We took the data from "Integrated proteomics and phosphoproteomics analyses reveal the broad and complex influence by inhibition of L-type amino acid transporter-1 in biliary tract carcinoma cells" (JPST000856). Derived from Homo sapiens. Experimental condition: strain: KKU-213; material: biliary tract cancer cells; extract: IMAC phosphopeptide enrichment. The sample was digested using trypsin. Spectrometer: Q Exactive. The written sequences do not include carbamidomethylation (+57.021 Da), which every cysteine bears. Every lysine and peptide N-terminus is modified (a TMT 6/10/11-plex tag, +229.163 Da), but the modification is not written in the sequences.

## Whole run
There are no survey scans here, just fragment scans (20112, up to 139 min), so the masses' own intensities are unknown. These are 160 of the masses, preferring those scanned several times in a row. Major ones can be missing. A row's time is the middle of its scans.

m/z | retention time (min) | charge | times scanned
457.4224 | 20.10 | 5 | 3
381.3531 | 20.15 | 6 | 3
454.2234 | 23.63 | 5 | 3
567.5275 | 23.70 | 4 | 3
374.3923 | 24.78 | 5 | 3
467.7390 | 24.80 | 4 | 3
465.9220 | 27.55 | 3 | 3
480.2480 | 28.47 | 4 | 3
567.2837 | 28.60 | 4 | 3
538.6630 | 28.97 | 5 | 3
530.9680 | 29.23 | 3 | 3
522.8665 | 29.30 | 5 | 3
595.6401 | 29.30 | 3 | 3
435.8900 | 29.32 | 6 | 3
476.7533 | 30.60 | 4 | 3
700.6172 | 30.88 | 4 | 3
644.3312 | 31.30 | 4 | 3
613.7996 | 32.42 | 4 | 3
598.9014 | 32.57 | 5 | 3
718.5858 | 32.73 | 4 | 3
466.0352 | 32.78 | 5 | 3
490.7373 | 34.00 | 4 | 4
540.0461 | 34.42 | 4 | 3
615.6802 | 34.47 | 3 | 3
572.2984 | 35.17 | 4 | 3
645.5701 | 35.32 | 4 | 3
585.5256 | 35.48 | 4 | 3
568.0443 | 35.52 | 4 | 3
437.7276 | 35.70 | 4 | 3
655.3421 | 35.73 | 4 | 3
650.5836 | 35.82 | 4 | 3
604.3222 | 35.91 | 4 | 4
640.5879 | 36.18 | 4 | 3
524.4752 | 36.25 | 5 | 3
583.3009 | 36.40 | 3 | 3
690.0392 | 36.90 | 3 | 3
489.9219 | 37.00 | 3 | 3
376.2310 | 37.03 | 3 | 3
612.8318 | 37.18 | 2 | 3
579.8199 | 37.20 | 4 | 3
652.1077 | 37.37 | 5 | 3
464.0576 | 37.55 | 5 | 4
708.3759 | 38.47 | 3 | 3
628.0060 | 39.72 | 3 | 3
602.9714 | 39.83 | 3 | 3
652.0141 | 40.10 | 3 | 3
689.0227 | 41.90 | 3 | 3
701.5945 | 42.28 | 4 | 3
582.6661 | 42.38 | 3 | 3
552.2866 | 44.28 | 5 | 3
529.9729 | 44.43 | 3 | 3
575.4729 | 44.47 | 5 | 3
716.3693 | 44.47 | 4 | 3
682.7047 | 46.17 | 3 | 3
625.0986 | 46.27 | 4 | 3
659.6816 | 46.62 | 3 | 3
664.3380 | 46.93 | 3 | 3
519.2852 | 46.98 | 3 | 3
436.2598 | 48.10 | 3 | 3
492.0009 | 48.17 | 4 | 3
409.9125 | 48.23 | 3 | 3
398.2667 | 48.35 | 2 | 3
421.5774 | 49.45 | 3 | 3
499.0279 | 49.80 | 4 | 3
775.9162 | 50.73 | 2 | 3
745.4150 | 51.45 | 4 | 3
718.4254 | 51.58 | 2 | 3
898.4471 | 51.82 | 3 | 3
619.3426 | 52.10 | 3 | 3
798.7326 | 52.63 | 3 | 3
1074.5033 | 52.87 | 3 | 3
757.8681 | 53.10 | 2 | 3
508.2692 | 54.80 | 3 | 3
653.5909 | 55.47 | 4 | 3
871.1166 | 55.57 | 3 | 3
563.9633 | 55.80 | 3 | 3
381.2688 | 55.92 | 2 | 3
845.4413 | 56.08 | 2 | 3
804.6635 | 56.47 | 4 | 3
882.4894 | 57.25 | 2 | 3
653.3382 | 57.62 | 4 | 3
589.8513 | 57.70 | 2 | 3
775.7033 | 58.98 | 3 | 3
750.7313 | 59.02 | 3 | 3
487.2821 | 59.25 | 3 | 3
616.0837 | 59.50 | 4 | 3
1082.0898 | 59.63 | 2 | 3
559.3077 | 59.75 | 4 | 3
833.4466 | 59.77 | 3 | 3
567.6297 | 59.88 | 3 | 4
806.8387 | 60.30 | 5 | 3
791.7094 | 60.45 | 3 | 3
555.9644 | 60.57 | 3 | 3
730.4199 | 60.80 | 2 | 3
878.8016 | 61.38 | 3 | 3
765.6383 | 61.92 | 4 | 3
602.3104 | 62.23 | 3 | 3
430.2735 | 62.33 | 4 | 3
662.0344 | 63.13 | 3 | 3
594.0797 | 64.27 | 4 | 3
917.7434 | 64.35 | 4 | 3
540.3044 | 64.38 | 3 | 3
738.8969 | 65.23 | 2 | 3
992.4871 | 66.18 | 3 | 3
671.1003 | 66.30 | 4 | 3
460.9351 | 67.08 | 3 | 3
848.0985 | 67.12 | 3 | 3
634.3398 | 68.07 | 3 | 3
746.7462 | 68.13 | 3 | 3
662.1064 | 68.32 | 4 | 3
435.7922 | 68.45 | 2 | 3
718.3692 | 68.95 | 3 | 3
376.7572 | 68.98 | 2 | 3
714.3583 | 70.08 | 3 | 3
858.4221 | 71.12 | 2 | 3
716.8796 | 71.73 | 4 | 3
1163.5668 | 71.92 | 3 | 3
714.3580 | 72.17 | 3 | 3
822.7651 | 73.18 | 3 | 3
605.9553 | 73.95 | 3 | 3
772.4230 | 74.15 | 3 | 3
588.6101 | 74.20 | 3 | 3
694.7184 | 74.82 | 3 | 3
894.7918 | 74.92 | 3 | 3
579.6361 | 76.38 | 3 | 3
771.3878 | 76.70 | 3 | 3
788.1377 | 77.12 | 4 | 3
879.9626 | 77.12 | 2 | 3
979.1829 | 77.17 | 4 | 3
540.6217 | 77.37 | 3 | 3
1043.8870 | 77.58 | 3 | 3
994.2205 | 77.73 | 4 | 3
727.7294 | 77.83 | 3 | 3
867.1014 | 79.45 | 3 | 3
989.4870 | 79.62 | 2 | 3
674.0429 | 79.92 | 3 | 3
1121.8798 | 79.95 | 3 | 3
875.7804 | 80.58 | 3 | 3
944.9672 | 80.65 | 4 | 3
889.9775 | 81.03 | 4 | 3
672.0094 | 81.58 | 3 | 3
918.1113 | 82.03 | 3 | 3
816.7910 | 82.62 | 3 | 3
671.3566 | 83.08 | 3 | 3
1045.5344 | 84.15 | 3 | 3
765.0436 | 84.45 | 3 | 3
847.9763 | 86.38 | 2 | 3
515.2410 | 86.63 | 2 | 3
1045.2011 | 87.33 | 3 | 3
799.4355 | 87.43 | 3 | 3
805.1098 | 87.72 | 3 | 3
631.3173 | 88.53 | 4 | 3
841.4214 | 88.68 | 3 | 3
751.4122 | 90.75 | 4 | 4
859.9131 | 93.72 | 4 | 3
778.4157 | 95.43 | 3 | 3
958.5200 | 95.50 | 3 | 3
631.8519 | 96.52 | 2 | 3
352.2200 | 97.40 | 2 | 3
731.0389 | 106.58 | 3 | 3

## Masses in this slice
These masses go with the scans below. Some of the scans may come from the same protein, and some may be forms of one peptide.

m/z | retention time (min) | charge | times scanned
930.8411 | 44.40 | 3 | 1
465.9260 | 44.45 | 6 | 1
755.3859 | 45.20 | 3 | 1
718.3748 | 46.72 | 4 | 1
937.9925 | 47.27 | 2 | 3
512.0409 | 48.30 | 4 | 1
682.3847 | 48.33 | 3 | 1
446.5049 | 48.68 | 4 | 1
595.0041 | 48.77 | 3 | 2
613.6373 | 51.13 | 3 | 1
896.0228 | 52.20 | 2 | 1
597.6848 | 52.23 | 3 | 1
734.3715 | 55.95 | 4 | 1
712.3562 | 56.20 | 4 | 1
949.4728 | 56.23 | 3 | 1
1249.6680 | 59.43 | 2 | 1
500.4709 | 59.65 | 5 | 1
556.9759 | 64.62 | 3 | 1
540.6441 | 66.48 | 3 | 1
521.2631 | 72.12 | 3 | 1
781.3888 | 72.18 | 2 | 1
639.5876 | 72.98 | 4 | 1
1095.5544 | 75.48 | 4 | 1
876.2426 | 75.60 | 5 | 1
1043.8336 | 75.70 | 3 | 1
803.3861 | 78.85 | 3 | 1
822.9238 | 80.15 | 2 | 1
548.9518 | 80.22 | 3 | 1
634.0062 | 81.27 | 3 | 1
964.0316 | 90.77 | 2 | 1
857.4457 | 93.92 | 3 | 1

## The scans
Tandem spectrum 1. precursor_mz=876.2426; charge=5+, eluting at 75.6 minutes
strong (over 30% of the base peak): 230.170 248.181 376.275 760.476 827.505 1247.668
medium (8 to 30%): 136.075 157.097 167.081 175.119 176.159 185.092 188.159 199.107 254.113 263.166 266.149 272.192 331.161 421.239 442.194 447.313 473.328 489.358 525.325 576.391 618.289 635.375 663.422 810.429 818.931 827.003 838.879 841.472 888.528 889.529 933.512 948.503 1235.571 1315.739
Rank 1: SEGRIS[Phospho]PKS[Phospho]DITDTGLAQSNNLQVPSSSEPSSLK
Reliability: 10%
Not ruled out: SEGRIS[Phospho]PKSDITDTGLAQS[Phospho]NNLQVPSSSEPSSLK (prob. 10%); SEGRIS[Phospho]PKSDIT[Phospho]DTGLAQSNNLQVPSSSEPSSLK (prob. 5%); SEGRIS[Phospho]PKSDITDT[Phospho]GLAQSNNLQVPSSSEPSSLK (prob. 5%); anything else (prob. 70%)
The doubt is over which residue is modified.
Protein: Frizzled-6 (FZD6, O60353), if the peptide is right
Peak annotations (top candidate): 376.275 (y1), 489.358 (y2), 576.391 (y3), 663.422 (y4), 760.476 (y5), 1247.668 (y10), 841.472 (b6-H3PO4), 421.239 (b6-H3PO4++), 230.170 (tag ion)

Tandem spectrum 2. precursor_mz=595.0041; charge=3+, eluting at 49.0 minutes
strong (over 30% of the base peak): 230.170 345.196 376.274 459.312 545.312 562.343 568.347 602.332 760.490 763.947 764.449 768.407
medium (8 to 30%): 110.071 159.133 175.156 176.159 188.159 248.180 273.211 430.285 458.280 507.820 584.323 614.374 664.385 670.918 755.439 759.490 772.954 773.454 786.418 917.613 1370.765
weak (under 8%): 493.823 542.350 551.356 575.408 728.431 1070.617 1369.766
Rank 1: DISGPS[Phospho]PSKK
Reliability: 99%
Protein: Methylthioribulose-1-phosphate dehydratase (APIP, Q96GX9)
Peak annotations: 376.274 (y1), 917.613 (y4), 459.312 (y4++), 345.196 (b1), 458.280 (b2), 545.312 (b3), 602.332 (b4), 493.823 (y5-H3PO4++), 542.350 (y6-H3PO4++), 614.374 (y8-H3PO4++), 670.918 (y9-H3PO4++), 584.323 (b4-H2O), 768.407 (b6-H3PO4), 430.285 (a2), 562.343 (parent-H3PO4+++), 230.170 (tag ion)

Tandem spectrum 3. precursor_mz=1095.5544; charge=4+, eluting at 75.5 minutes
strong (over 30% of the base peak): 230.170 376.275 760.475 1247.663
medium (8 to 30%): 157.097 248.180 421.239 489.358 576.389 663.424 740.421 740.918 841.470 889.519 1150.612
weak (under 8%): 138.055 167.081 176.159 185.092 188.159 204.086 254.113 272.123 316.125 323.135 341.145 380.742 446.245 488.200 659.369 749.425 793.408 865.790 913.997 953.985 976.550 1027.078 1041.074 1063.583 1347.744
Rank 1: SEGRIS[Phospho]PKSDIT[Phospho]DTGLAQSNNLQVPSSSEPSSLK isolated at M+2
Reliability: 30%
Not ruled out: SEGRIS[Phospho]PKSDITDTGLAQS[Phospho]NNLQVPSSSEPSSLK isolated at M+2 (prob. 30%); SEGRIS[Phospho]PKSDITDT[Phospho]GLAQSNNLQVPSSSEPSSLK isolated at M+2 (prob. 20%); anything else (prob. 20%)
The doubt is over which residue is modified.
Protein: Frizzled-6 (FZD6, O60353)
Peak annotations (top candidate): 376.275 (y1), 489.358 (y2), 576.389 (y3), 663.424 (y4), 760.475 (y5), 380.742 (y5++), 889.519 (y6), 976.550 (y7), 1063.583 (y8), 1150.612 (y9), 1247.663 (y10), 446.245 (b2), 659.369 (b4), 841.470 (b6-H3PO4), 421.239 (b6-H3PO4++), 749.425 (b10-H3PO4++), 953.985 (b13-H3PO4++), 157.097 (internal-PS-CO), 167.081 (internal-PS-H2O), 185.092 (internal-PS), 254.113 (internal-PSS-H2O), 272.123 (internal-PSS), 316.125 (internal-SNN), 488.200 (internal-PSSSE), 230.170 (tag ion)

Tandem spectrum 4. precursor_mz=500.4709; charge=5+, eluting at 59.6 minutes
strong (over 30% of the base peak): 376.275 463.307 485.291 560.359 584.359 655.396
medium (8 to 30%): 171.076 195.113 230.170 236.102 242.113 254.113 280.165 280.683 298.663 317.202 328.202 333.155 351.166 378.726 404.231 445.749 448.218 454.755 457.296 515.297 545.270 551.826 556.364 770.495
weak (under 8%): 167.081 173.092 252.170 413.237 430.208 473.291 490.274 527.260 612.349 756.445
Rank 1: SPAVATS[Phospho]TAAPPPPSSPLPSK
Reliability: 55%
Not ruled out: SPAVATSTAAPPPPSS[Phospho]PLPSK (prob. 20%); SPAVATST[Phospho]AAPPPPSSPLPSK (prob. 10%); anything else (prob. 15%)
The doubt is over which residue is modified.
Protein: Ubiquitin-associated protein 2-like (UBAP2L, Q14157)
Peak annotations (top candidate): 376.275 (y1), 463.307 (y2), 560.359 (y3), 280.683 (y3++), 770.495 (y5), 317.202 (b1), 485.291 (b3), 584.359 (b4), 655.396 (b5), 756.445 (b6), 457.296 (a3), 556.364 (a4), 173.092 (internal-AT), 195.113 (internal-PP), 230.170 (tag ion)

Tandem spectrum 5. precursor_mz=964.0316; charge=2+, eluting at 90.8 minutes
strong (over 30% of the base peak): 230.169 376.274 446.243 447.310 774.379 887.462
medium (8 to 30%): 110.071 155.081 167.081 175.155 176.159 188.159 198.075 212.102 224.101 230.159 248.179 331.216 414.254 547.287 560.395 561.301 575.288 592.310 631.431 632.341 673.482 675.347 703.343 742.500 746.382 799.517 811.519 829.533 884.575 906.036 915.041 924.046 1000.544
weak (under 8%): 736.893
Rank 1: TDEQALLSS[Phospho]ILAK
Reliability: 85%
Not ruled out: TDEQALLS[Phospho]SILAK (prob. 15%)
The doubt is over which residue is modified.
Protein: Ragulator complex protein LAMTOR1 (LAMTOR1, Q6IAA8)
Peak annotations (top candidate): 376.274 (y1), 447.310 (y2), 560.395 (y3), 673.482 (y4), 331.216 (b1), 446.243 (b2), 575.288 (b3), 703.343 (b4), 774.379 (b5), 887.462 (b6), 1000.544 (b7), 742.500 (y5-H3PO4), 829.533 (y6-H3PO4), 547.287 (a3), 675.347 (a4), 746.382 (a5), 915.041 (parent-H3PO4++), 230.169 (tag ion)

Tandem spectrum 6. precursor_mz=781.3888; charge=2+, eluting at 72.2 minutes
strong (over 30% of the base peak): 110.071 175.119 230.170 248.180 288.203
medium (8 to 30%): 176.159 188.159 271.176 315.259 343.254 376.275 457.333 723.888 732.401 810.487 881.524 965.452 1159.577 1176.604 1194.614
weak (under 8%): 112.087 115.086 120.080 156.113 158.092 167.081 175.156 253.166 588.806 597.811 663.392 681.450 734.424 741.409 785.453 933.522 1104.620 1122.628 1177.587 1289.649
Rank 1: LRS[Phospho]FSMQDLR
Reliability: 55%
Not ruled out: LRSFS[Phospho]MQDLR (prob. 45%)
The doubt is over which residue is modified.
Protein: Receptor expression-enhancing protein 4 (REEP4, Q9H6H4)
Peak annotations (top candidate): 175.119 (y1), 288.203 (y2), 343.254 (b1), 158.092 (y1-NH3), 271.176 (y2-NH3), 965.452 (y8-H3PO4), 933.522 (b6-H3PO4), 1176.604 (b8-H3PO4), 588.806 (b8-H3PO4++), 315.259 (a1), 732.401 (parent-H3PO4++), 112.087 (R-NH3 immonium), 120.080 (F immonium), 230.170 (tag ion)

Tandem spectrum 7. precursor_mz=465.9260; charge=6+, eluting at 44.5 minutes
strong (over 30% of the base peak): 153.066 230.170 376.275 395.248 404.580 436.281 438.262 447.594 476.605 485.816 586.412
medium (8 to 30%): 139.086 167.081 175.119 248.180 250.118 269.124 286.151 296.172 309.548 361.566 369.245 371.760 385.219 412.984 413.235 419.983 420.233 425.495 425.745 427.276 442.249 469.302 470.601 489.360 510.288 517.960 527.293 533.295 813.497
Rank 1: RPNKQEESES[Phospho]PVERPLK
Reliability: 60%
Not ruled out: RPNKQEES[Phospho]ESPVERPLK (prob. 35%)
The doubt is over which residue is modified.
Protein: SRSF protein kinase 1 (SRPK1, Q96SB4)
Peak annotations (top candidate): 376.275 (y1), 489.360 (y2), 586.412 (y3), 371.760 (y4++), 436.281 (y5++), 485.816 (y6++), 361.566 (b5+++), 404.580 (b6+++), 447.594 (b7+++), 476.605 (b8+++), 427.276 (y5-H2O++), 469.302 (b4-NH3++), 286.151 (internal-ER), 385.219 (internal-VER), 230.170 (tag ion)

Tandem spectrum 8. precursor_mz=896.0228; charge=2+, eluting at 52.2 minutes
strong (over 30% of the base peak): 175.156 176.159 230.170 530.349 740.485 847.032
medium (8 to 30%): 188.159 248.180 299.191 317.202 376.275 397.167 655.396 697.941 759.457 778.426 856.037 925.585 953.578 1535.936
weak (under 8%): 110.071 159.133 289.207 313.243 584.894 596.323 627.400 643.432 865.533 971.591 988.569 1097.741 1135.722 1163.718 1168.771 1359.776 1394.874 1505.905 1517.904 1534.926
Rank 1: S[Phospho]PEAKPLPGK
Reliability: 99%
Protein: 28S rRNA (cytosine(4447)-C(5))-methyltransferase (NOP2, P46087)
Peak annotations: 376.275 (y1), 530.349 (y3), 643.432 (y4), 740.485 (y5), 1097.741 (y6), 1168.771 (y7), 584.894 (y7++), 1394.874 (y9), 697.941 (y9++), 397.167 (b1), 596.323 (b4-H3PO4), 953.578 (b5-H3PO4), 1163.718 (b7-H3PO4), 847.032 (parent-H3PO4++), 655.396 (internal-PEAK), 865.533 (internal-PEAKPL), 230.170 (tag ion)

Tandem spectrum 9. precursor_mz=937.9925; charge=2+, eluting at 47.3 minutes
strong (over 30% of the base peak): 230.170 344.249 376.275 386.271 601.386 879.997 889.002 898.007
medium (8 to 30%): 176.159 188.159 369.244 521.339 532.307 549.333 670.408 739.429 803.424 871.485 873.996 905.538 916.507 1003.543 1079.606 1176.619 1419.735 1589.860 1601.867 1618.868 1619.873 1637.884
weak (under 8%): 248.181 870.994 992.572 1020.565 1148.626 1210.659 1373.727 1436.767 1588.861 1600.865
Rank 1: RYPSSISSS[Phospho]PQK
Reliability: 90%
Not ruled out: RYPSSISS[Phospho]SPQK (prob. 5%)
The doubt is over which residue is modified.
Protein: Ubiquitin-associated protein 2-like (UBAP2L, Q14157)
Peak annotations (top candidate): 376.275 (y1), 601.386 (y3), 386.271 (b1), 549.333 (b2), 1020.565 (b7), 670.408 (y4-H3PO4), 532.307 (b2-NH3), 803.424 (b5-NH3), 916.507 (b6-NH3), 1003.543 (b7-NH3), 1176.619 (b9-H3PO4), 521.339 (a2), 992.572 (a7), 889.002 (parent-H3PO4++), 230.170 (tag ion)

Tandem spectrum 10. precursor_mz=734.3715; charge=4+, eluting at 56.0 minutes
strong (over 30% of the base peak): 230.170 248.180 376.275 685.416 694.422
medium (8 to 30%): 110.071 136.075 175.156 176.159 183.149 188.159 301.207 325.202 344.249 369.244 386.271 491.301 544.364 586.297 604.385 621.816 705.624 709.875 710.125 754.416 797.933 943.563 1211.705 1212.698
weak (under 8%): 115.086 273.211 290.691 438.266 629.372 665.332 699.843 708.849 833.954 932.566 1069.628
Rank 1: RPPS[Phospho]SSSSSSASSYTGRPIELDK
Reliability: 75%
Not ruled out: RPPSS[Phospho]SSSSSASSYTGRPIELDK (prob. 5%); RPPSSS[Phospho]SSSSASSYTGRPIELDK (prob. 5%); anything else (prob. 15%)
The doubt is over which residue is modified.
Protein: Serine/threonine-protein kinase D2 (PRKD2, Q9BZL6)
Peak annotations (top candidate): 376.275 (y1), 491.301 (y2), 604.385 (y3), 943.563 (y6), 629.372 (y9++), 754.416 (y11++), 797.933 (y12++), 386.271 (b1), 290.691 (b3++), 325.202 (b4-H3PO4++), 586.297 (b10-H3PO4++), 621.816 (b11-H3PO4++), 665.332 (b12-H3PO4++), 708.849 (b13-H3PO4++), 709.875 (parent-H3PO4++++), 136.075 (Y immonium), 230.170 (tag ion), 710.125 (parent-H3PO4++++ M+1)

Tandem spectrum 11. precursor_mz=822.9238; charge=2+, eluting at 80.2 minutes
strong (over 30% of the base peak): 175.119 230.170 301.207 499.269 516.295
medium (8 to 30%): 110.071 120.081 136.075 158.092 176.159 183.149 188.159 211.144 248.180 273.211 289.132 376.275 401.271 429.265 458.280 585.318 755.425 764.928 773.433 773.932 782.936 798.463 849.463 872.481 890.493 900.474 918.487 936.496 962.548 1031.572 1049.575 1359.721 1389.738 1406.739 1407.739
Rank 1: AQS[Phospho]SLGYIPLMR
Reliability: 95%
Protein: Serine/threonine-protein kinase D2 (PRKD2, Q9BZL6)
Peak annotations: 175.119 (y1), 516.295 (y4), 849.463 (y7), 962.548 (y8), 1049.575 (y9), 301.207 (b1), 429.265 (b2), 158.092 (y1-NH3), 289.132 (y2-NH3), 499.269 (y4-NH3), 585.318 (b4-H3PO4), 755.425 (b6-H3PO4), 918.487 (b7-H3PO4), 1031.572 (b8-H3PO4), 273.211 (a1), 401.271 (a2), 773.932 (parent-H3PO4++), 183.149 (internal-IP-CO), 211.144 (internal-IP), 136.075 (Y immonium), 230.170 (tag ion)

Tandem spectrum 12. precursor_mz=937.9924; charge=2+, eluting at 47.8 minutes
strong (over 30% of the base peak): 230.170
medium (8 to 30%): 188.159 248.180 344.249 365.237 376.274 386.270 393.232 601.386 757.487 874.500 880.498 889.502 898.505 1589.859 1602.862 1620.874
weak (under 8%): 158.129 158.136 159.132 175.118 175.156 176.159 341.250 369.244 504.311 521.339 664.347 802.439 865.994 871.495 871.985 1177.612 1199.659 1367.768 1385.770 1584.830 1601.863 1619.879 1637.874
Rank 1: RYPSSISSS[Phospho]PQK
Reliability: 25%
Not ruled out: RYPSS[Phospho]ISSSPQK (prob. 25%); RYPS[Phospho]SISSSPQK (prob. 20%); RYPSSIS[Phospho]SSPQK (prob. 10%); anything else (prob. 20%)
The doubt is over which residue is modified.
Protein: Ubiquitin-associated protein 2-like (UBAP2L, Q14157), if the peptide is right
Peak annotations (top candidate): 376.274 (y1), 601.386 (y3), 386.270 (b1), 802.439 (b5-H2O), 521.339 (a2), 230.170 (tag ion)

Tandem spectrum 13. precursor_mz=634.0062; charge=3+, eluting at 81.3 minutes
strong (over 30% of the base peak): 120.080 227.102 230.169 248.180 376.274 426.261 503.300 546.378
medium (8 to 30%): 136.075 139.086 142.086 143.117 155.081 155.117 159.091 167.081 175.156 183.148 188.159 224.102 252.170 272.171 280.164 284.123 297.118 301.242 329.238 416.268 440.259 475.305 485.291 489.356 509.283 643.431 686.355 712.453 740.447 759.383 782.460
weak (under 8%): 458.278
Rank 1: VSSPLS[Phospho]PLS[Phospho]PGIK
Reliability: 98%
Protein: CTTNBP2 N-terminal-like protein (CTTNBP2NL, Q9P2B4)
Peak annotations: 376.274 (y1), 489.356 (y2), 546.378 (y3), 643.431 (y4), 329.238 (b1), 416.268 (b2), 503.300 (b3), 712.453 (y5-H3PO4), 485.291 (b3-H2O), 782.460 (b6-H3PO4), 301.242 (a1), 475.305 (a3), 155.081 (internal-PG), 230.169 (tag ion)

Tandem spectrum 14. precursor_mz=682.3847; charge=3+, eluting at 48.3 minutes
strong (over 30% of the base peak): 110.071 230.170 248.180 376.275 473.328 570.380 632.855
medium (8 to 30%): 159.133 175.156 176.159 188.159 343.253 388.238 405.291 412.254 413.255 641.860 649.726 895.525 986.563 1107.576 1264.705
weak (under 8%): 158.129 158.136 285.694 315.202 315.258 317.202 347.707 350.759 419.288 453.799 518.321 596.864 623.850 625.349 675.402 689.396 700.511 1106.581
Rank 1: IKHS[Phospho]EGGDIPPK
Reliability: 99%
Protein: Protein mono-ADP-ribosyltransferase PARP16 (PARP16, Q8N5Y8)
Peak annotations: 376.275 (y1), 473.328 (y2), 570.380 (y3), 285.694 (y3++), 343.253 (b1), 700.511 (b2), 350.759 (b2++), 419.288 (b3++), 986.563 (b4-H2O), 453.799 (b4-H3PO4++), 518.321 (b5-H3PO4++), 1264.705 (b8-H3PO4), 632.855 (b8-H3PO4++), 689.396 (b9-H3PO4++), 315.258 (a1), 649.726 (parent-H3PO4+++), 110.071 (H immonium), 230.170 (tag ion)

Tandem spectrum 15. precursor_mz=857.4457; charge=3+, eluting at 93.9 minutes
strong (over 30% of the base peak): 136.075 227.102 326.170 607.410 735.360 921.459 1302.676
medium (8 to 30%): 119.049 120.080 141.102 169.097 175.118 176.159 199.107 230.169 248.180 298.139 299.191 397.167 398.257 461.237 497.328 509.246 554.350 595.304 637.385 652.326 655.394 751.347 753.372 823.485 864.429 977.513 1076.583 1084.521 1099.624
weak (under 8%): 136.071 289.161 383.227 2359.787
Rank 1: S[Phospho]VVGTPAYLAPEVLLNQGYNR
Reliability: 99%
Protein: Serine/threonine-protein kinase D2 (PRKD2, Q9BZL6)
Peak annotations: 175.118 (y1), 289.161 (y2), 509.246 (y4), 751.347 (y6), 864.429 (y7), 977.513 (y8), 1076.583 (y9), 1302.676 (y11), 397.167 (b1), 595.304 (b3), 652.326 (b4), 753.372 (b5), 921.459 (b7), 1084.521 (b8), 398.257 (b2-H3PO4), 497.328 (b3-H3PO4), 554.350 (b4-H3PO4), 655.394 (b5-H3PO4), 735.360 (b5-H2O), 823.485 (b7-H3PO4), 1099.624 (b9-H3PO4), 141.102 (internal-PA-CO), 169.097 (internal-PA), 199.107 (internal-TP), 227.102 (internal-PE), 298.139 (internal-APE), 326.170 (internal-PEV), 136.075 (Y immonium), 230.169 (tag ion)

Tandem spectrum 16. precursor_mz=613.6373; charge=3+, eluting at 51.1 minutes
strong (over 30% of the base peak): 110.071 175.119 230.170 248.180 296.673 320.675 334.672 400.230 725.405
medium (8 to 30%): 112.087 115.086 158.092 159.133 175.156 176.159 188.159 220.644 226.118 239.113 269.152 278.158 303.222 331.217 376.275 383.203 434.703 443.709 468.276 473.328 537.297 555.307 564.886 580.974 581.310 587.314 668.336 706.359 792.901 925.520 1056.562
Rank 1: THS[Phospho]MMSLSVRPQR
Reliability: 90%
Not ruled out: THSMMS[Phospho]LSVRPQR (prob. 5%)
The doubt is over which residue is modified.
Protein: Isoform 3 of Rho family-interacting cell polarization regulator 1 (RIPOR1, Q6ZS17-3) (or a close relative)
Peak annotations (top candidate): 175.119 (y1), 400.230 (y3), 537.297 (y9++), 331.217 (b1), 468.276 (b2), 158.092 (y1-NH3), 383.203 (y3-NH3), 725.405 (y6-NH3), 925.520 (y8-NH3), 1056.562 (y9-NH3), 269.152 (b3-H3PO4++), 668.336 (b4-H3PO4), 334.672 (b4-H3PO4++), 443.709 (b6-H3PO4++), 303.222 (a1), 580.974 (parent-H3PO4+++), 226.118 (internal-PQ), 110.071 (H immonium), 112.087 (R-NH3 immonium), 230.170 (tag ion), 581.310 (parent-H3PO4+++ M+1)

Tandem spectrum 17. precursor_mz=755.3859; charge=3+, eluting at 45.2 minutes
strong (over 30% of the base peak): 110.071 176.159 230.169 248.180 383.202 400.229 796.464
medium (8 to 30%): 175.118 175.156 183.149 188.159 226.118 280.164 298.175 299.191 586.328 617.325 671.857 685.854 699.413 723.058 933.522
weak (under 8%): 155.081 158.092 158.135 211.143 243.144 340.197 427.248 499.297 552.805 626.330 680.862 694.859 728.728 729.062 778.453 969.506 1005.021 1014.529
Rank 1: none found

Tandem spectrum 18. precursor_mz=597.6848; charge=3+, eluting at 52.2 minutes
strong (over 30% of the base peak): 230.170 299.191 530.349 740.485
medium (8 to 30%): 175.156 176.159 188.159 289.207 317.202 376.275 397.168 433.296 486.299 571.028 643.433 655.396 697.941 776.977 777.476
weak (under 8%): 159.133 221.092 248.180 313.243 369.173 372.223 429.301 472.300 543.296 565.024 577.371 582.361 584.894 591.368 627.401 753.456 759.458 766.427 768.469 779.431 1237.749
Same neutral mass as scan 8, in a different charge state and at about the same time. Shared peaks include scan 8's b1, y1, y3, y4, y5, y7++ and y9++.
Rank 1: S[Phospho]PEAKPLPGK
Reliability: 99%
Protein: 28S rRNA (cytosine(4447)-C(5))-methyltransferase (NOP2, P46087)
Peak annotations: 376.275 (y1), 433.296 (y2), 530.349 (y3), 643.433 (y4), 740.485 (y5), 584.894 (y7++), 697.941 (y9++), 397.168 (b1), 582.361 (b7-H3PO4++), 369.173 (a1), 565.024 (parent-H3PO4+++), 655.396 (internal-PEAK), 230.170 (tag ion)

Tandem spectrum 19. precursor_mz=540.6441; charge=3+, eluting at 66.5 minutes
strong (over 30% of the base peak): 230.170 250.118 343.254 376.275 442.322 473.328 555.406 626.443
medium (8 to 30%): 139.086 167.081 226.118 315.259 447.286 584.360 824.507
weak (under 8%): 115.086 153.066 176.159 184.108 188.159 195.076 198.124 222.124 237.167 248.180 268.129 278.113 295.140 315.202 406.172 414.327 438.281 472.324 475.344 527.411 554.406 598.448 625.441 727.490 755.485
Rank 1: LVLAES[Phospho]PQPK
Reliability: 99%
Protein: Protein FAM193A (FAM193A, P78312)
Peak annotations: 376.275 (y1), 473.328 (y2), 237.167 (y2++), 343.254 (b1), 442.322 (b2), 555.406 (b3), 626.443 (b4), 755.485 (b5), 584.360 (y3-NH3), 824.507 (b6-H3PO4), 315.259 (a1), 414.327 (a2), 527.411 (a3), 598.448 (a4), 727.490 (a5), 198.124 (internal-PQ-CO), 226.118 (internal-PQ), 230.170 (tag ion)

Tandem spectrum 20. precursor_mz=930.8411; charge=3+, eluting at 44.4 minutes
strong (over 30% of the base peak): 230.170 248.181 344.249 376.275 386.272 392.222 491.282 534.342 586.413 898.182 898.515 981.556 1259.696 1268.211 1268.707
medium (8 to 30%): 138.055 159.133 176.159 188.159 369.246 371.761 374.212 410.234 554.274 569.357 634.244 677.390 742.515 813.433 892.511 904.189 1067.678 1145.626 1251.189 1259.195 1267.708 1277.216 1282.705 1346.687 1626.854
Rank 1: RPNKQEESES[Phospho]PVERPLK
Reliability: 80%
Not ruled out: RPNKQEES[Phospho]ESPVERPLK (prob. 10%)
The doubt is over which residue is modified.
Protein: SRSF protein kinase 1 (SRPK1, Q96SB4)
Peak annotations (top candidate): 376.275 (y1), 586.413 (y3), 742.515 (y4), 371.761 (y4++), 1067.678 (y7), 534.342 (y7++), 386.272 (b1), 1346.687 (y9-NH3), 813.433 (b10-H3PO4++), 898.182 (parent-H3PO4+++), 569.357 (internal-PNK), 230.170 (tag ion), 898.515 (parent-H3PO4+++ M+1)

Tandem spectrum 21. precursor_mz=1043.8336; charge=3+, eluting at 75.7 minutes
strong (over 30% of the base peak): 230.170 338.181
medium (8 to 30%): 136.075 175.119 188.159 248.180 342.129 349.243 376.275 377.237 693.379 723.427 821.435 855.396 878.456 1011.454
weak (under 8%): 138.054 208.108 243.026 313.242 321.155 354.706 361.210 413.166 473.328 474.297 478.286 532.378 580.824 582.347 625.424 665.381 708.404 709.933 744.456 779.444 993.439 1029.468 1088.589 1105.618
Rank 1: FTSQQGPIKPVS[Phospho]PNSS[Phospho]PFGTDYR isolated at M+1
Reliability: 80%
Not ruled out: FTSQQGPIKPVS[Phospho]PNS[Phospho]SPFGTDYR isolated at M+1 (prob. 15%)
The doubt is over which residue is modified.
Protein: CTTNBP2 N-terminal-like protein (CTTNBP2NL, Q9P2B4)
Peak annotations (top candidate): 175.119 (y1), 338.181 (y2), 855.396 (y7), 377.237 (b1), 478.286 (b2), 693.379 (b4), 821.435 (b5), 878.456 (b6), 1088.589 (b8), 723.427 (b9++), 321.155 (y2-NH3), 1011.454 (y9-H3PO4), 349.243 (a1), 665.381 (a4), 625.424 (internal-GPIK), 136.075 (Y immonium), 230.170 (tag ion)

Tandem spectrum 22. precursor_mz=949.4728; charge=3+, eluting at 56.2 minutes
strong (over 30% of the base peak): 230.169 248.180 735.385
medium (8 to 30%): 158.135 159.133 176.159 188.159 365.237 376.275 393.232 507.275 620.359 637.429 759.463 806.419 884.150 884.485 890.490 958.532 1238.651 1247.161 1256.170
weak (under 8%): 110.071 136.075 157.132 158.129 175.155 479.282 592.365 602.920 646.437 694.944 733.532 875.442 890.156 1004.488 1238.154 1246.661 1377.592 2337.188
Rank 1: YNLDAS[Phospho]EEEDS[Phospho]NKKK
Reliability: 99%
Protein: Zinc finger Ran-binding domain-containing protein 2 (ZRANB2, O95218)
Peak annotations: 376.275 (y1), 733.532 (y2), 602.920 (y4++), 393.232 (b1), 507.275 (b2), 620.359 (b3), 735.385 (b4), 806.419 (b5), 637.429 (y5-H3PO4++), 694.944 (y6-H3PO4++), 759.463 (y7-H3PO4++), 875.442 (b6-H3PO4), 1004.488 (b7-H3PO4), 1377.592 (b10-H3PO4), 365.237 (a1), 479.282 (a2), 592.365 (a3), 136.075 (Y immonium), 230.169 (tag ion)

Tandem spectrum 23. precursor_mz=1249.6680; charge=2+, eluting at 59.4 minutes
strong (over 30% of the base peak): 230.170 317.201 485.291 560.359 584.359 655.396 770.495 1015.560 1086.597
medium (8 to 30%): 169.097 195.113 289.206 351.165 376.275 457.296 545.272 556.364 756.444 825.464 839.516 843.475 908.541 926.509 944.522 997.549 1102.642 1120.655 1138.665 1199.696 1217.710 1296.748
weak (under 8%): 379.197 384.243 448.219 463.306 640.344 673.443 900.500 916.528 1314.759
Rank 1: SPAVATSTAAPPPPSS[Phospho]PLPSK
Reliability: 95%
Protein: Ubiquitin-associated protein 2-like (UBAP2L, Q14157)
Peak annotations: 376.275 (y1), 463.306 (y2), 560.359 (y3), 673.443 (y4), 770.495 (y5), 317.201 (b1), 485.291 (b3), 584.359 (b4), 655.396 (b5), 756.444 (b6), 843.475 (b7), 944.522 (b8), 1015.560 (b9), 1086.597 (b10), 839.516 (y6-H3PO4), 1120.655 (y9-H3PO4), 1217.710 (y10-H3PO4), 1314.759 (y11-H3PO4), 825.464 (b7-H2O), 926.509 (b8-H2O), 997.549 (b9-H2O), 289.206 (a1), 457.296 (a3), 556.364 (a4), 916.528 (a8), 169.097 (internal-PA), 195.113 (internal-PP), 379.197 (internal-PPPS), 230.170 (tag ion)

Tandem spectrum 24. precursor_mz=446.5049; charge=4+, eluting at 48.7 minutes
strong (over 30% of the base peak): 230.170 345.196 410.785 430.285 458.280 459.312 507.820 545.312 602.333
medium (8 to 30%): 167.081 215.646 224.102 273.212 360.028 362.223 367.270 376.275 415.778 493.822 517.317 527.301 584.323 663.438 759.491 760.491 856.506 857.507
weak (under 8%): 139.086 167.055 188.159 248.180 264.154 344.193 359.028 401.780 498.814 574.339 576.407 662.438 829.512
Same neutral mass as scan 2, at another charge and at about the same time. Recurring here: scan 2's b1, b2, b3, b4, y1 and y4++.
Rank 1: DISGPS[Phospho]PSKK
Reliability: 95%
Protein: Methylthioribulose-1-phosphate dehydratase (APIP, Q96GX9)
Peak annotations: 376.275 (y1), 367.270 (y2++), 410.785 (y3++), 459.312 (y4++), 345.196 (b1), 458.280 (b2), 545.312 (b3), 602.333 (b4), 401.780 (y3-H2O++), 493.822 (y5-H3PO4++), 527.301 (b3-H2O), 584.323 (b4-H2O), 430.285 (a2), 517.317 (a3), 574.339 (a4), 230.170 (tag ion)

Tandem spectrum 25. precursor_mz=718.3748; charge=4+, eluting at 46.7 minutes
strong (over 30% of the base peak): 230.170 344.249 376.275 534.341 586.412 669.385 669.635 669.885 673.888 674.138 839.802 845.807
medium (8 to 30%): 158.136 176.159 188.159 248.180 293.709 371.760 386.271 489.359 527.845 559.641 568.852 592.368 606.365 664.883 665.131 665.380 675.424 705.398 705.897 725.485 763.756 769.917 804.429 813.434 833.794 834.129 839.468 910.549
Rank 1: RPNKQEES[Phospho]ES[Phospho]PVERPLK
Reliability: 99%
Protein: SRSF protein kinase 1 (SRPK1, Q96SB4)
Peak annotations: 376.275 (y1), 489.359 (y2), 586.412 (y3), 293.709 (y3++), 371.760 (y4++), 534.341 (y7++), 386.271 (b1), 606.365 (b6++), 725.485 (y4-NH3), 568.852 (y8-H3PO4++), 705.398 (b8-H3PO4++), 769.917 (b9-H3PO4++), 230.170 (tag ion), 705.897 (b8-H3PO4++ M+1)

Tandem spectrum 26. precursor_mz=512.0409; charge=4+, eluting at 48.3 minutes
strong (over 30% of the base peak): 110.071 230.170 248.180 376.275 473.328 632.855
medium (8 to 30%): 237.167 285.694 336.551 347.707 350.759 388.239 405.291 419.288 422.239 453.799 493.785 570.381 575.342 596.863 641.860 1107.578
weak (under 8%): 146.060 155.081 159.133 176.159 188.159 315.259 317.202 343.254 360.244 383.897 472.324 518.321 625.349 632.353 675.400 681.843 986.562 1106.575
The same neutral mass as scan 14, in a different charge state and at about the same time. Recurring here: scan 14's b1, b2++, b3++, y1, y2, y3 and y3++.
Rank 1: IKHS[Phospho]EGGDIPPK
Reliability: 99%
Protein: Protein mono-ADP-ribosyltransferase PARP16 (PARP16, Q8N5Y8)
Peak annotations: 376.275 (y1), 473.328 (y2), 237.167 (y2++), 570.381 (y3), 285.694 (y3++), 343.254 (b1), 350.759 (b2++), 419.288 (b3++), 681.843 (b8++), 986.562 (b4-H2O), 453.799 (b4-H3PO4++), 493.785 (b4-H2O++), 518.321 (b5-H3PO4++), 575.342 (b7-H3PO4++), 632.855 (b8-H3PO4++), 315.259 (a1), 110.071 (H immonium), 230.170 (tag ion)

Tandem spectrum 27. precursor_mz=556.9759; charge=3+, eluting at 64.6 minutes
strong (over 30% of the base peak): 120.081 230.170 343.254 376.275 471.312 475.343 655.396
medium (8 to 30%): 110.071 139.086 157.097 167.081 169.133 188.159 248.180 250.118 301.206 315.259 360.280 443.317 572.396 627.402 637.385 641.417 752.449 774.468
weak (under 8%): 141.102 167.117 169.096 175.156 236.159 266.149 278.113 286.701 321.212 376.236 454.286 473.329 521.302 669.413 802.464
Rank 1: IQPSFQS[Phospho]PVK
Reliability: 99%
Protein: PX domain-containing protein 1 (PXDC1, Q5TGL8)
Peak annotations: 376.275 (y1), 475.343 (y2), 572.396 (y3), 286.701 (y3++), 343.254 (b1), 471.312 (b2), 655.396 (b4), 802.464 (b5), 641.417 (y4-H3PO4), 321.212 (y4-H3PO4++), 454.286 (b2-NH3), 637.385 (b4-H2O), 315.259 (a1), 443.317 (a2), 627.402 (a4), 774.468 (a5), 120.081 (F immonium), 230.170 (tag ion)

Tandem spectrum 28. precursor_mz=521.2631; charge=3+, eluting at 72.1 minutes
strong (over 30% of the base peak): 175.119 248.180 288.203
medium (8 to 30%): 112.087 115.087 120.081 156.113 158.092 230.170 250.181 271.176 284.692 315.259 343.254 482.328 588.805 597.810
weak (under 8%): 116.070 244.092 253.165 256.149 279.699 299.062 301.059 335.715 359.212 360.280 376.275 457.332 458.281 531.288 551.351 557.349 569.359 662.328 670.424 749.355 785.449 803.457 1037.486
Rank 1: LRS[Phospho]FSMQDLR
Reliability: 95%
Protein: Receptor expression-enhancing protein 4 (REEP4, Q9H6H4)
Peak annotations: 175.119 (y1), 288.203 (y2), 531.288 (y4), 662.328 (y5), 749.355 (y6), 343.254 (b1), 250.181 (b2++), 158.092 (y1-NH3), 271.176 (y2-NH3), 482.328 (b2-NH3), 284.692 (b3-H3PO4++), 588.805 (b8-H3PO4++), 315.259 (a1), 244.092 (internal-QD), 112.087 (R-NH3 immonium), 120.081 (F immonium), 230.170 (tag ion)

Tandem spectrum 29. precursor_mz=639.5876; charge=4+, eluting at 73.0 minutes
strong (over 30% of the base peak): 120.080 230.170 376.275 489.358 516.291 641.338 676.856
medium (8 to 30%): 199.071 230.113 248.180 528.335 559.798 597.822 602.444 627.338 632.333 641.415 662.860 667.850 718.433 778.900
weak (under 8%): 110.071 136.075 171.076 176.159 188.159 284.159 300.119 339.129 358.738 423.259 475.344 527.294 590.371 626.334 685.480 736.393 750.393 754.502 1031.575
Rank 1: KEEADYSAFGTDT[Phospho]LIK
Reliability: 85%
Not ruled out: KEEADYSAFGT[Phospho]DTLIK (prob. 15%)
The doubt is over which residue is modified.
Protein: Partitioning defective 6 homolog beta (PARD6B, Q9BYG5)
Peak annotations (top candidate): 376.275 (y1), 489.358 (y2), 602.444 (y3), 358.738 (b2++), 423.259 (b3++), 1031.575 (b5), 516.291 (b5++), 597.822 (b6++), 641.338 (b7++), 676.856 (b8++), 750.393 (b9++), 778.900 (b10++), 685.480 (y4-H3PO4), 632.333 (b7-H2O++), 667.850 (b8-H2O++), 120.080 (F immonium), 136.075 (Y immonium), 230.170 (tag ion)

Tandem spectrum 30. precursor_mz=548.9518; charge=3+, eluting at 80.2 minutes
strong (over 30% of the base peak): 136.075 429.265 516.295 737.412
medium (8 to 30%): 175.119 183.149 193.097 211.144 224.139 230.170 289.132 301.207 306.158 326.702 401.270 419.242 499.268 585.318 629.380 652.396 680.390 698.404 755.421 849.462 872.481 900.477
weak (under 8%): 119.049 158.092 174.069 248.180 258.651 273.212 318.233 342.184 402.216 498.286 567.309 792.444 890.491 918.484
The same neutral mass as scan 11, at another charge and at about the same time. Shared peaks include that scan's b1, b2, y1, y4 and y7.
Rank 1: AQS[Phospho]SLGYIPLMR
Reliability: 70%
Not ruled out: AQSS[Phospho]LGYIPLMR (prob. 30%)
The doubt is over which residue is modified.
Protein: Serine/threonine-protein kinase D2 (PRKD2, Q9BZL6)
Peak annotations (top candidate): 175.119 (y1), 306.158 (y2), 419.242 (y3), 516.295 (y4), 258.651 (y4++), 629.380 (y5), 792.444 (y6), 849.462 (y7), 301.207 (b1), 429.265 (b2), 158.092 (y1-NH3), 289.132 (y2-NH3), 402.216 (y3-NH3), 499.268 (y4-NH3), 498.286 (b3-H3PO4), 585.318 (b4-H3PO4), 698.404 (b5-H3PO4), 755.421 (b6-H3PO4), 918.484 (b7-H3PO4), 273.212 (a1), 401.270 (a2), 183.149 (internal-IP-CO), 211.144 (internal-IP), 342.184 (internal-PLM), 136.075 (Y immonium), 230.170 (tag ion)

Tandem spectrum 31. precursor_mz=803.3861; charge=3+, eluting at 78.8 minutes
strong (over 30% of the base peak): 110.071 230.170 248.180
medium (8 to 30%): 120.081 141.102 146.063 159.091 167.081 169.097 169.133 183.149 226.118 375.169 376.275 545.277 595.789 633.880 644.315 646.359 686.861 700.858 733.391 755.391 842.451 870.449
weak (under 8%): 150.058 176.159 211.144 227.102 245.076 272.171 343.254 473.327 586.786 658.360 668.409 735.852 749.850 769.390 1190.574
Rank 1: LSSESHHGGS[Phospho]PIHWVLPAGM
Reliability: 99%
Protein: YTH domain-containing protein 1 (YTHDC1, Q96MU7)
Peak annotations: 150.058 (y1), 375.169 (y4), 343.254 (b1), 646.359 (b4), 733.391 (b5), 870.449 (b6), 749.850 (b12++), 1190.574 (b10-H3PO4), 595.789 (b10-H3PO4++), 644.315 (b11-H3PO4++), 700.858 (b12-H3PO4++), 769.390 (b13-H3PO4++), 842.451 (a6), 141.102 (internal-PA-CO), 169.097 (internal-PA), 183.149 (internal-PI-CO), 211.144 (internal-PI), 226.118 (internal-PAG), 110.071 (H immonium), 159.091 (W immonium), 230.170 (tag ion)

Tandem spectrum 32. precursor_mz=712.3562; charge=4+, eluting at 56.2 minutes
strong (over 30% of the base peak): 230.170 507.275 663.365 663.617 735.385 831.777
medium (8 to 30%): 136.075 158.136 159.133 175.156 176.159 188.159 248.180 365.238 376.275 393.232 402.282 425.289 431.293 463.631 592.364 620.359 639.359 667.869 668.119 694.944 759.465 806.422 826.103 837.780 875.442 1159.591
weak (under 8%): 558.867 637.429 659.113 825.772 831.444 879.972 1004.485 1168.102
The same neutral mass as scan 22, in a different charge state and at about the same time. Recurring here: scan 22's b1, b2, b3, b4, b5 and y1.
Rank 1: YNLDAS[Phospho]EEEDS[Phospho]NKKK
Reliability: 99%
Protein: Zinc finger Ran-binding domain-containing protein 2 (ZRANB2, O95218)
Peak annotations: 376.275 (y1), 402.282 (y4+++), 393.232 (b1), 507.275 (b2), 620.359 (b3), 735.385 (b4), 806.422 (b5), 637.429 (y5-H3PO4++), 694.944 (y6-H3PO4++), 759.465 (y7-H3PO4++), 875.442 (b6-H3PO4), 1004.485 (b7-H3PO4), 365.238 (a1), 592.364 (a3), 136.075 (Y immonium), 230.170 (tag ion)

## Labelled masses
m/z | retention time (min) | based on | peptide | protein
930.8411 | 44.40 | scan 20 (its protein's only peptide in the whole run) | RPNKQEESES[Phospho]PVERPLK (site uncertain) | SRPK1 (rests on one peptide)
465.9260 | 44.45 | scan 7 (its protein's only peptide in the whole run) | RPNKQEESES[Phospho]PVERPLK (site uncertain) | SRPK1 (rests on one peptide)
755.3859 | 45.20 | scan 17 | unknown | -
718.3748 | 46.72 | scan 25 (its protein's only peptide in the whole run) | RPNKQEES[Phospho]ES[Phospho]PVERPLK | SRPK1 (rests on one peptide)
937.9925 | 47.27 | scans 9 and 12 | RYPSSISSS[Phospho]PQK (site uncertain) | UBAP2L
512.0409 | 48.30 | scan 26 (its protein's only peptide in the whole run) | IKHS[Phospho]EGGDIPPK | PARP16 (rests on one peptide)
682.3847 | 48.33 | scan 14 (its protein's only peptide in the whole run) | IKHS[Phospho]EGGDIPPK | PARP16 (rests on one peptide)
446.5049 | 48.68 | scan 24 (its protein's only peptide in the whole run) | DISGPS[Phospho]PSKK | APIP (rests on one peptide)
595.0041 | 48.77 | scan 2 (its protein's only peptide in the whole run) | DISGPS[Phospho]PSKK | APIP (rests on one peptide)
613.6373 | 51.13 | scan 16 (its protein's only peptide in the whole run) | THS[Phospho]MMSLSVRPQR (site uncertain) | RIPOR1 (or a close relative) (rests on one peptide)
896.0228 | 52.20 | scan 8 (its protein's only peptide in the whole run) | S[Phospho]PEAKPLPGK | NOP2 (rests on one peptide)
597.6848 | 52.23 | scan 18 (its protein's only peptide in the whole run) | S[Phospho]PEAKPLPGK | NOP2 (rests on one peptide)
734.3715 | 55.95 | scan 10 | RPPS[Phospho]SSSSSSASSYTGRPIELDK (site uncertain) | PRKD2
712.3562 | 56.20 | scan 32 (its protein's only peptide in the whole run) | YNLDAS[Phospho]EEEDS[Phospho]NKKK | ZRANB2 (rests on one peptide)
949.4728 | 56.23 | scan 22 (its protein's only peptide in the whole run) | YNLDAS[Phospho]EEEDS[Phospho]NKKK | ZRANB2 (rests on one peptide)
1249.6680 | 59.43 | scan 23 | SPAVATSTAAPPPPSS[Phospho]PLPSK | UBAP2L
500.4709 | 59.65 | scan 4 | SPAVATS[Phospho]TAAPPPPSSPLPSK (site uncertain) | UBAP2L
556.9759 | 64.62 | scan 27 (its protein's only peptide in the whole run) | IQPSFQS[Phospho]PVK | PXDC1 (rests on one peptide)
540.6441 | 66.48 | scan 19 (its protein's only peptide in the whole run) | LVLAES[Phospho]PQPK | FAM193A (rests on one peptide)
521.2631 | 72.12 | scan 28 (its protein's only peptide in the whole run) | LRS[Phospho]FSMQDLR | REEP4 (rests on one peptide)
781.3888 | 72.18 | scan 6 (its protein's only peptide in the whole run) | LRS[Phospho]FSMQDLR (site uncertain) | REEP4 (rests on one peptide)
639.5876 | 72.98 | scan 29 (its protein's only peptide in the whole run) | KEEADYSAFGTDT[Phospho]LIK (site uncertain) | PARD6B (rests on one peptide)
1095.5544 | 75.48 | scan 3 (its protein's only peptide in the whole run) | SEGRIS[Phospho]PKSDIT[Phospho]DTGLAQSNNLQVPSSSEPSSLK isolated at M+2 (site uncertain) | FZD6 (rests on one peptide)
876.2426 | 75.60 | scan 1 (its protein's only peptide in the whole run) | SEGRIS[Phospho]PKS[Phospho]DITDTGLAQSNNLQVPSSSEPSSLK (only a guess) | FZD6, if the peptide is right (rests on one peptide)
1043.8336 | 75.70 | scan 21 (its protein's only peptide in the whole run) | FTSQQGPIKPVS[Phospho]PNSS[Phospho]PFGTDYR isolated at M+1 (site uncertain) | CTTNBP2NL (rests on one peptide)
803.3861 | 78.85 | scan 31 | LSSESHHGGS[Phospho]PIHWVLPAGM | YTHDC1
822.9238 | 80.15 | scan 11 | AQS[Phospho]SLGYIPLMR | PRKD2
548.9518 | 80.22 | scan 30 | AQS[Phospho]SLGYIPLMR (site uncertain) | PRKD2
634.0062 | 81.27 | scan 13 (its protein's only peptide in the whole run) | VSSPLS[Phospho]PLS[Phospho]PGIK | CTTNBP2NL (rests on one peptide)
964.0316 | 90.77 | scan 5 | TDEQALLSS[Phospho]ILAK (site uncertain) | LAMTOR1
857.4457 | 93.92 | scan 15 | S[Phospho]VVGTPAYLAPEVLLNQGYNR | PRKD2

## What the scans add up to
- Scans 4, 9 and 23: 2 peptides of Ubiquitin-associated protein 2-like (UBAP2L, Q14157). These scans cover residues 439-459 and 601-612 of its 1087 residues. Scan 12 may belong here too.
- Scans 10, 11, 15 and 30: 3 peptides of Serine/threonine-protein kinase D2 (PRKD2, Q9BZL6). These scans cover residues 233-255, 372-383 and 710-730 of its 878 residues.
- Scans 13 and 21: 2 peptides of CTTNBP2 N-terminal-like protein (CTTNBP2NL, Q9P2B4). These scans cover residues 512-534 and 555-567 of its 639 residues.